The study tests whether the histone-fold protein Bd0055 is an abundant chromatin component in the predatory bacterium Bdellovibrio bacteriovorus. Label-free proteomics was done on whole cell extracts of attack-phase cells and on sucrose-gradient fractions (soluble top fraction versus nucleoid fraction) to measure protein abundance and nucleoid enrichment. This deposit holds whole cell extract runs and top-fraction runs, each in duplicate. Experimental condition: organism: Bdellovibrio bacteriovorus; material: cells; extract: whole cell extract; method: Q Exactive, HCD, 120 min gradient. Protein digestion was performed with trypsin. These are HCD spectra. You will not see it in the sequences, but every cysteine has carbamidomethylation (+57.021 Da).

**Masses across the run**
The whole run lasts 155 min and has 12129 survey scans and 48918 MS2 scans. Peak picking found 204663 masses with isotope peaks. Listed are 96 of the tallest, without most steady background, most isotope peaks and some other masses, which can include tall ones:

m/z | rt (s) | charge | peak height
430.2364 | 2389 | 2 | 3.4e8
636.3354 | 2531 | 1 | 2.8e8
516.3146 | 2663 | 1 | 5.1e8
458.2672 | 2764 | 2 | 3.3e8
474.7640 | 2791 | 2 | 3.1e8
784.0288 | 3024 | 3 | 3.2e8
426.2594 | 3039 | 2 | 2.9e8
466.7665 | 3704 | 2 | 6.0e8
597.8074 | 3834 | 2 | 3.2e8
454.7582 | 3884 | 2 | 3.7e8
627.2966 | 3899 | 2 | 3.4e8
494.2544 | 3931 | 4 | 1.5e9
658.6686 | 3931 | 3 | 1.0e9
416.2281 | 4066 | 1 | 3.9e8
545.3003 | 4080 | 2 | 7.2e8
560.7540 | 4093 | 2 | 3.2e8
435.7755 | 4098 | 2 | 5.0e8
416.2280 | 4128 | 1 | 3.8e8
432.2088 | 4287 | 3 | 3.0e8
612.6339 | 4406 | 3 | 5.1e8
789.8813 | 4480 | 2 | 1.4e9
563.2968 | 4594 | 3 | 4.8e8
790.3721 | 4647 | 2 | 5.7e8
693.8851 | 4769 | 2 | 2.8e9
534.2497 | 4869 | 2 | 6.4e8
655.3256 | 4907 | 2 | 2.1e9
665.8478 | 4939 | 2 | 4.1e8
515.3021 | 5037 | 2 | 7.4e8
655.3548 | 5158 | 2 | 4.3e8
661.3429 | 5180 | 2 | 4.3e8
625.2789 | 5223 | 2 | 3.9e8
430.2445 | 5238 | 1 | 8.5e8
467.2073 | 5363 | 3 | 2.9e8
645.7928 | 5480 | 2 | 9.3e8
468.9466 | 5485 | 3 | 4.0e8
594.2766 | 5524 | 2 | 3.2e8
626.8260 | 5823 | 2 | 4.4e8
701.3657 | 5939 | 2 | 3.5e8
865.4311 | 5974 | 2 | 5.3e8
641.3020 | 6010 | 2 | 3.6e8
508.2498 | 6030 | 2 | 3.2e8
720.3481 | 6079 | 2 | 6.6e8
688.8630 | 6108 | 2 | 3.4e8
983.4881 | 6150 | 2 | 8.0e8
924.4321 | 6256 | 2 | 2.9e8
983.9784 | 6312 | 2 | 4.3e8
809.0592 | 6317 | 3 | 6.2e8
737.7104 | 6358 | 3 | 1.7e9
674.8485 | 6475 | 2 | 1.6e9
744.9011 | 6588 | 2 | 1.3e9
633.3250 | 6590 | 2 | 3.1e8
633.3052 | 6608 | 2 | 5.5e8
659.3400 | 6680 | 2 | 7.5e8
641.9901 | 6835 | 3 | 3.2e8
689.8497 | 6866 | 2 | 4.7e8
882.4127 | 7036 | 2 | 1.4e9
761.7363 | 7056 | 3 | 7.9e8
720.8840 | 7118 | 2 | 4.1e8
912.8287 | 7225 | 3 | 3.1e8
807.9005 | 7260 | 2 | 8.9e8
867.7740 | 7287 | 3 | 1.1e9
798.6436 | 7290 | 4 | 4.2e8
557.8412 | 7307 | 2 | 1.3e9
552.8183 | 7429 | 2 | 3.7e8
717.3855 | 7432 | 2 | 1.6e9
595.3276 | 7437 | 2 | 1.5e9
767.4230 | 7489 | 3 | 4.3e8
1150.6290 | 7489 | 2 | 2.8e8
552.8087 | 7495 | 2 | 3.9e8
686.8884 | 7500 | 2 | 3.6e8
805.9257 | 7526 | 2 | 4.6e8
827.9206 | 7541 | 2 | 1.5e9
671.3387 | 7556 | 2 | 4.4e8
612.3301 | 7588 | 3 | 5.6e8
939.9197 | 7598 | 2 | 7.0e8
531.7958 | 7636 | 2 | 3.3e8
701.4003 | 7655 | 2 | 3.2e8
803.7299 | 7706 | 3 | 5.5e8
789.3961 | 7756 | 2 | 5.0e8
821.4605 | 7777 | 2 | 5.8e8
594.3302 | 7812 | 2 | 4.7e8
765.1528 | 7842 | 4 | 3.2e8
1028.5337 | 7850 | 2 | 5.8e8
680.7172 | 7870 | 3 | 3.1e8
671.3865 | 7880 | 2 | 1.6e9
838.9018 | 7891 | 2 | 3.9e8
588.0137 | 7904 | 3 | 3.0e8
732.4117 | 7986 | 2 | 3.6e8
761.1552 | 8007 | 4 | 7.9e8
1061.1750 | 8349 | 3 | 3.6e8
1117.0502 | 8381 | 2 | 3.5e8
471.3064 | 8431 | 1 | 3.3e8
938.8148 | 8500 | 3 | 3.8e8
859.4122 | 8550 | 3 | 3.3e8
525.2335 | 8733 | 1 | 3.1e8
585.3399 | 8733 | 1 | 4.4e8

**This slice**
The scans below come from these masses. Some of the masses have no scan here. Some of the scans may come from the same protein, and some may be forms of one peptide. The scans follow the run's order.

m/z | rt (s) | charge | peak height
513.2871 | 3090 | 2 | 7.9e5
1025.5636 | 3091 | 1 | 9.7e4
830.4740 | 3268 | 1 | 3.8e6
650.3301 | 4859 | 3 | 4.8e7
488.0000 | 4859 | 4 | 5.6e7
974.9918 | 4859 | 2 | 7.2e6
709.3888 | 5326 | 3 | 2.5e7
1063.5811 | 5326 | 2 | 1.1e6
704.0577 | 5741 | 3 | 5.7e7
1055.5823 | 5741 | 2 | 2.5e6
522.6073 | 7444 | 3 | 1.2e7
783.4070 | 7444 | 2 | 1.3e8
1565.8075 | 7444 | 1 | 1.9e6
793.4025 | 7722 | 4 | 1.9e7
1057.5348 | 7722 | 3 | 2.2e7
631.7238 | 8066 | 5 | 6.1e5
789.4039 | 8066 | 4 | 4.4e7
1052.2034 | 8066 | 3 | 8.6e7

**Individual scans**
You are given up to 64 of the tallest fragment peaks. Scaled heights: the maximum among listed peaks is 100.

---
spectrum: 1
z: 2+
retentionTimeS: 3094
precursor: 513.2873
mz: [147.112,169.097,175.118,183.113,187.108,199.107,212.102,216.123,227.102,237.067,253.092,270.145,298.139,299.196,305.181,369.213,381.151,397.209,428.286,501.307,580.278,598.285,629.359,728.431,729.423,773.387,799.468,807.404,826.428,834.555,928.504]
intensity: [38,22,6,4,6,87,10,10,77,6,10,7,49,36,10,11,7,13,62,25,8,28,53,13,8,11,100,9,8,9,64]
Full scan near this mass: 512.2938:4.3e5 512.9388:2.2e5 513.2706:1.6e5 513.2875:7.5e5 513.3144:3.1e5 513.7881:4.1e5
Proposed sequence: PEAVSNPALK (99%)
Protein: Elongation factor Ts (tsf, P61331)
Fragment ions:
147.11 → y1
169.10 → PA internal
187.11 → VS internal
199.11 → a2
212.10 → NP internal
227.10 → b2
270.15 → a3
298.14 → b3
369.21 → a4
397.21 → b4
428.29 → y4
580.28 → b6-H2O
598.29 → b6
629.36 → y6
728.43 → y7
799.47 → y8
928.50 → y9

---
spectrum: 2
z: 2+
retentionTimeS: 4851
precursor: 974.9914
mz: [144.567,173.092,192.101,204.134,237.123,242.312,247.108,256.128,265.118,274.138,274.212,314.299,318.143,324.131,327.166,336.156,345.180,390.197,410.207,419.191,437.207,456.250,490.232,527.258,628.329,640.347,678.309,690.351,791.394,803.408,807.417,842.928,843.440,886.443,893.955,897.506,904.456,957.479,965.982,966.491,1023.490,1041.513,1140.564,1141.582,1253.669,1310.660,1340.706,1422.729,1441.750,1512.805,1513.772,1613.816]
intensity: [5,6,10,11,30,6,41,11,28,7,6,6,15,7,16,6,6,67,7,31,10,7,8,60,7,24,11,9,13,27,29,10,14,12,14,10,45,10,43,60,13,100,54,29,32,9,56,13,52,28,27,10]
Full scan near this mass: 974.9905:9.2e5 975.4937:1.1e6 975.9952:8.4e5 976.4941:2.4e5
Proposed sequence: YTATATSLVHTYLHGEGK (99%)
Protein: Elongation factor Ts (tsf, P61331)
Fragment ions:
173.09 → TA internal
204.13 → y2
237.12 → a2
247.11 → b2-H2O
256.13 → TAT-H2O internal
265.12 → b2
274.14 → TAT internal
318.14 → b3-H2O
324.13 → HGE internal
336.16 → b3
345.18 → TATA internal
390.20 → y4
419.19 → b4-H2O
437.21 → b4
490.23 → b5-H2O
527.26 → y5
640.35 → y6
678.31 → b7-H2O
791.39 → b8-H2O
803.41 → y7
807.42 → y15++
842.93 → y16++
886.44 → y8-H2O
904.46 → y8
965.98 → p-H2O++
966.49 → p-NH3++
1023.49 → y9-H2O
1041.51 → y9
1253.67 → y11
1340.71 → y12
1422.73 → b13
1441.75 → y13
1512.81 → y14
1613.82 → y15

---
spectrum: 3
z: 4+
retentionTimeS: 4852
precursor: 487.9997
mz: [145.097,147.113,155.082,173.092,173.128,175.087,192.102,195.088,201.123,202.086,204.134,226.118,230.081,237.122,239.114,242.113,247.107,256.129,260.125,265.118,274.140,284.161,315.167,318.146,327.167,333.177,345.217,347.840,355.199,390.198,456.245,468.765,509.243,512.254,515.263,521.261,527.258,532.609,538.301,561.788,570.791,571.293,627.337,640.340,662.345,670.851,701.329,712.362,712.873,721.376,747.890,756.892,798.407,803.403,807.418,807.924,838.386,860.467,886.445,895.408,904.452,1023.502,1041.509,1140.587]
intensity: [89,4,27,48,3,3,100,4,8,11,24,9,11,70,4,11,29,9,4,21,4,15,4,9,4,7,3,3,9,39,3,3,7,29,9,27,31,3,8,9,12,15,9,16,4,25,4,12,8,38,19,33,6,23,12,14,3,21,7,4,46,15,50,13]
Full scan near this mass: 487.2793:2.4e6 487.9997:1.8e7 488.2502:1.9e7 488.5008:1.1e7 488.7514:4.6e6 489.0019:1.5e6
Same neutral mass as scan 2, at another charge and at about the same time. The peaks in common include scan 2's y2, y4, y5, y6, y7, y8, y9 and y15++.
Proposed sequence: YTATATSLVHTYLHGEGK (99%)
Protein: Elongation factor Ts (tsf, P61331)
Fragment ions:
145.10 → TA-CO internal
147.11 → y1
155.08 → TA-H2O internal
173.09 → TA internal
173.13 → SL-CO internal
195.09 → HG internal
201.12 → SL internal
204.13 → y2
237.12 → a2
239.11 → HT internal
242.11 → ATS-H2O internal
247.11 → b2-H2O
256.13 → TAT-H2O internal
260.13 → ATS internal
265.12 → b2
274.14 → TAT internal
315.17 → y3-H2O
318.15 → b3-H2O
333.18 → y3
347.84 → y9+++
390.20 → y4
509.24 → y5-H2O
512.25 → y9-H2O++
515.26 → HTYL internal
521.26 → y9++
527.26 → y5
561.79 → y10-H2O++
570.79 → y10++
571.29 → y10++ isotope
627.34 → y11++
640.34 → y6
662.35 → y12-NH3++
670.85 → y12++
712.36 → y13-H2O++
721.38 → y13++
747.89 → y14-H2O++
756.89 → y14++
798.41 → y15-H2O++
803.40 → y7
807.42 → y15++
807.92 → y15++ isotope
886.45 → y8-H2O
904.45 → y8
1023.50 → y9-H2O
1041.51 → y9
1140.59 → y10

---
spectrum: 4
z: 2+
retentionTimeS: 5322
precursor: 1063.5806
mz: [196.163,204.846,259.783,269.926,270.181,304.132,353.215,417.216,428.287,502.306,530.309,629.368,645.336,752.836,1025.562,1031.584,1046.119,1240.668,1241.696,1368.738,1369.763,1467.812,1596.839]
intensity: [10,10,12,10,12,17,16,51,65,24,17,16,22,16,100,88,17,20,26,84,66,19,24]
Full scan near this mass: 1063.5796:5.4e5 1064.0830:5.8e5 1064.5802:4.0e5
Proposed sequence: IGVM[+15.9949]IEVGASKPEAVSNPALK (90%)
Protein: Elongation factor Ts (tsf, P61331)
Fragment ions:
270.18 → b3
304.13 → GVM[+15.9949] internal
353.22 → b4-CH4SO
417.22 → b4
428.29 → y4
502.31 → a5
530.31 → b5
629.37 → y6
1025.56 → y10
1031.58 → p-CH4SO++
1240.67 → y12
1368.74 → y14
1467.81 → y15
1596.84 → y16

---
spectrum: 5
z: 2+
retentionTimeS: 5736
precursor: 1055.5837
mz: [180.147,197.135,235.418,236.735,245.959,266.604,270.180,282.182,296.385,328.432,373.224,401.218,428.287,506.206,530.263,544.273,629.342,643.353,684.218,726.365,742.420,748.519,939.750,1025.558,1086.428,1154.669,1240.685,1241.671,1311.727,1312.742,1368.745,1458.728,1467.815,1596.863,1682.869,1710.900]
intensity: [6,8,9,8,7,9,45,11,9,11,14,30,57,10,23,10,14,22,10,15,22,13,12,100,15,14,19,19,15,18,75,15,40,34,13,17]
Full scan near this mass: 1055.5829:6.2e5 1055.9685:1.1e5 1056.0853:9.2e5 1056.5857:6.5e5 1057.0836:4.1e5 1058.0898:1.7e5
Relative to scan 4, this peptide measures about 15.99 Da lighter. Recurring here: that scan's b3, y4, y10, y12, y14, y15 and y16. Shifted by that mass: that scan's b4 to 401.22.
Proposed sequence: IGVMIEVGASKPEAVSNPALK (90%)
Protein: Elongation factor Ts (tsf, P61331)
Fragment ions:
270.18 → b3
282.18 → PAL internal
373.22 → a4
401.22 → b4
428.29 → y4
643.35 → b6
742.42 → b7
1025.56 → y10
1240.69 → y12
1311.73 → y13
1368.75 → y14
1467.82 → y15
1596.86 → y16
1682.87 → b17

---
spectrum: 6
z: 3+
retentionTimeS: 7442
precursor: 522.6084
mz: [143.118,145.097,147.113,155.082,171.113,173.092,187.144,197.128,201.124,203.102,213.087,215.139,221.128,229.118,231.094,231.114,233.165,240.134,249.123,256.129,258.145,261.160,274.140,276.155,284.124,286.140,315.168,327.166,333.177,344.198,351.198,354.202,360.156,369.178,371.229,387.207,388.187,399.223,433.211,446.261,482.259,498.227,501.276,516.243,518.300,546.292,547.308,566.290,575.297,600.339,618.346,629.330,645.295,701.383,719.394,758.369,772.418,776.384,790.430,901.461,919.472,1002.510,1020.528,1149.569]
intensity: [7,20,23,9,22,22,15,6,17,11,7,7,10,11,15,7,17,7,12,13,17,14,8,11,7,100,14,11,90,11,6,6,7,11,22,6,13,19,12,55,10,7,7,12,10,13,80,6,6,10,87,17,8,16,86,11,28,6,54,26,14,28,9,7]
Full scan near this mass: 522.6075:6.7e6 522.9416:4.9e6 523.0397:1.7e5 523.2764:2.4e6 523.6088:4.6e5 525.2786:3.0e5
Proposed sequence: LGDLFTEATATIGEK (99%)
Protein: Elongation factor Ts (tsf, P61331)
Fragment ions:
143.12 → a2
145.10 → AT-CO internal
147.11 → y1
155.08 → AT-H2O internal
171.11 → b2
173.09 → AT internal
187.14 → TI-CO internal
197.13 → TI-H2O internal
201.12 → DL-CO internal
215.14 → TI internal
221.13 → FT-CO internal
229.12 → DL internal
231.11 → FT-H2O internal
233.17 → LF-CO internal
249.12 → FT internal
256.13 → TAT-H2O internal
258.15 → a3
261.16 → LF internal
274.14 → TAT internal
276.16 → y2
286.14 → b3
315.17 → y3-H2O
333.18 → y3
351.20 → y7-H2O++
371.23 → a4
387.21 → y8-NH3++
399.22 → b4
433.21 → GDLF internal
446.26 → y4
518.30 → a5
546.29 → b5
547.31 → y5
575.30 → y11-H2O++
600.34 → y6-H2O
618.35 → y6
629.33 → b6-H2O
701.38 → y7-H2O
719.39 → y7
758.37 → b7-H2O
772.42 → y8-H2O
776.38 → b7
790.43 → y8
901.46 → y9-H2O
919.47 → y9
1002.51 → y10-H2O
1020.53 → y10
1149.57 → y11-H2O

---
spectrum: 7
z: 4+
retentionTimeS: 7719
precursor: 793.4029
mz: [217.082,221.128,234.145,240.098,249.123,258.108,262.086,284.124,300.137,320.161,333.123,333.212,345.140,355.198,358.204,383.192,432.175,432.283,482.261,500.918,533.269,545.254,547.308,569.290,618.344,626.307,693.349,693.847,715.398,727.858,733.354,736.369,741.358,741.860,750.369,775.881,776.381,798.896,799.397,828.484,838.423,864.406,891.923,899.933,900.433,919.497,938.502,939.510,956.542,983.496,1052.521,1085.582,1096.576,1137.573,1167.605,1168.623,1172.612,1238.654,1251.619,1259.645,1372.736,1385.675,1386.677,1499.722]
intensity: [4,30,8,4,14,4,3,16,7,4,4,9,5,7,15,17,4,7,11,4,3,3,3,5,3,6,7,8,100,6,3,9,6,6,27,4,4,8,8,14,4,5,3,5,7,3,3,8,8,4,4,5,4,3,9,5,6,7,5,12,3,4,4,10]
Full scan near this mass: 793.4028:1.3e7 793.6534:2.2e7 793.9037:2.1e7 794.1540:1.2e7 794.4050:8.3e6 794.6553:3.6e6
Proposed sequence: TFAQDVALHIAAM[+15.9949]NPMAISSEQIPADVVSK (99%)
Protein: Elongation factor Ts (tsf, P61331)
Fragment ions:
217.08 → SE internal
221.13 → a2
234.15 → y2
240.10 → EQ-H2O internal
249.12 → b2
258.11 → EQ internal
262.09 → M[+15.9949]N internal
284.12 → PAD internal
300.14 → PMA internal
320.16 → b3
333.12 → AM[+15.9949]N internal
333.21 → y3
345.14 → SEQ internal
358.20 → y7++
383.19 → PADV internal
432.18 → SSEQ internal
432.28 → y4
482.26 → PADVV internal
547.31 → y5
569.29 → PADVVS internal
618.34 → y6
693.35 → b13++
693.85 → b13++ isotope
715.40 → y7
733.35 → b7
741.36 → b14-H2O++
741.86 → b14-NH3++
750.37 → b14++
798.90 → b15++
799.40 → b15++ isotope
828.48 → y8
864.41 → b16++
899.93 → b17++
900.43 → b17++ isotope
939.51 → y9-NH3
956.54 → y9
983.50 → b9
1085.58 → y10
1096.58 → b10
1167.61 → b11
1172.61 → y11
1238.65 → b12
1259.65 → y12
1372.74 → y13
1385.68 → b13
1386.68 → b13 isotope
1499.72 → b14

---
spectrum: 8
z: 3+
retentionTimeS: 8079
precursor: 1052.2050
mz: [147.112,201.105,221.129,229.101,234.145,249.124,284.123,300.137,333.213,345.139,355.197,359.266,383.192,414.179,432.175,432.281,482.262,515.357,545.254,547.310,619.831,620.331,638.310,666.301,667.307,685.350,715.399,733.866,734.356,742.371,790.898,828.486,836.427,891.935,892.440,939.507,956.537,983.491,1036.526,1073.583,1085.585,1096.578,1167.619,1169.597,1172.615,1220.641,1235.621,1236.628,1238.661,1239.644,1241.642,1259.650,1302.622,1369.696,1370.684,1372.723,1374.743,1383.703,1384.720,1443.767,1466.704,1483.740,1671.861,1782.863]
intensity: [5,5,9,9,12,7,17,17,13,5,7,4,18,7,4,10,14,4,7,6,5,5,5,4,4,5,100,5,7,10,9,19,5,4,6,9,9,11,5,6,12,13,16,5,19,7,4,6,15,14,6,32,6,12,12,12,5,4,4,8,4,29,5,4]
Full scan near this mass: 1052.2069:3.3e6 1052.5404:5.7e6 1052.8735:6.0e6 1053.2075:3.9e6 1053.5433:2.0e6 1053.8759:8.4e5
Against scan 7, the neutral mass is about 15.99 Da lighter. Shared peaks include that scan's y5, y7, y8, y9, y10, y11, y12 and y13. Shifted by that mass, divided by the ion's charge: scan 7's b13 to 1369.70, b13++ to 685.35, b14 to 1483.74, b14++ to 742.37, b15++ to 790.90.
Proposed sequence: TFAQDVALHIAAMNPMAISSEQIPADVVSK (99%)
Protein: Elongation factor Ts (tsf, P61331)
Fragment ions:
147.11 → y1
201.11 → PM-CO internal
221.13 → a2
229.10 → PM internal
234.15 → y2
249.12 → b2
284.12 → PAD internal
300.14 → PMA internal
333.21 → y3
345.14 → SEQ internal
383.19 → PADV internal
414.18 → AMNP internal
432.18 → SSEQ internal
432.28 → y4
482.26 → PADVV internal
547.31 → y5
619.83 → b12++
620.33 → b12++ isotope
685.35 → b13++
715.40 → y7
733.87 → b14-NH3++
742.37 → b14++
790.90 → b15++
828.49 → y8
836.43 → y16++
891.94 → b17++
892.44 → b17++ isotope
939.51 → y9-NH3
956.54 → y9
983.49 → b9
1085.59 → y10
1096.58 → b10
1167.62 → b11
1172.62 → y11
1220.64 → b12-H2O
1238.66 → b12
1241.64 → y12-H2O
1259.65 → y12
1369.70 → b13
1372.72 → y13
1443.77 → y14
1466.70 → b14-NH3
1483.74 → b14
1671.86 → y16
1782.86 → b17

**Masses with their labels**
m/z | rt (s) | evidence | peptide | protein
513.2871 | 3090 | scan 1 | PEAVSNPALK | tsf
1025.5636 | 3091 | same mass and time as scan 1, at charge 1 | PEAVSNPALK | tsf
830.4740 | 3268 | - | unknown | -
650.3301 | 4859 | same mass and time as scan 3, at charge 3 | YTATATSLVHTYLHGEGK | tsf
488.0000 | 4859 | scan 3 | YTATATSLVHTYLHGEGK | tsf
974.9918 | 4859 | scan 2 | YTATATSLVHTYLHGEGK | tsf
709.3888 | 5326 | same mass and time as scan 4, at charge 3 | IGVM[+15.9949]IEVGASKPEAVSNPALK | tsf
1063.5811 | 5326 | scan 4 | IGVM[+15.9949]IEVGASKPEAVSNPALK | tsf
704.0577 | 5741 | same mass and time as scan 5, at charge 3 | IGVMIEVGASKPEAVSNPALK | tsf
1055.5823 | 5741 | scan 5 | IGVMIEVGASKPEAVSNPALK | tsf
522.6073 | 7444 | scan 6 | LGDLFTEATATIGEK | tsf
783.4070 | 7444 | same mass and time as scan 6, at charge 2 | LGDLFTEATATIGEK | tsf
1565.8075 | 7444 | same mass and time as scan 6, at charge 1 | LGDLFTEATATIGEK | tsf
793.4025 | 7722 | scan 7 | TFAQDVALHIAAM[+15.9949]NPMAISSEQIPADVVSK | tsf
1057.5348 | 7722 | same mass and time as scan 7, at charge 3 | TFAQDVALHIAAM[+15.9949]NPMAISSEQIPADVVSK | tsf
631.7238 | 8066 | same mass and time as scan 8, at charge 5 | TFAQDVALHIAAMNPMAISSEQIPADVVSK | tsf
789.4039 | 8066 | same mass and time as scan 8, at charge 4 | TFAQDVALHIAAMNPMAISSEQIPADVVSK | tsf
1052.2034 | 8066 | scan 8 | TFAQDVALHIAAMNPMAISSEQIPADVVSK | tsf

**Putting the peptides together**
- Scans 1, 2, 3, 4, 5, 6, 7 and 8: 5 peptides of Elongation factor Ts (tsf, P61331). These scans cover residues 121-135 and 144-212 of its 308 residues.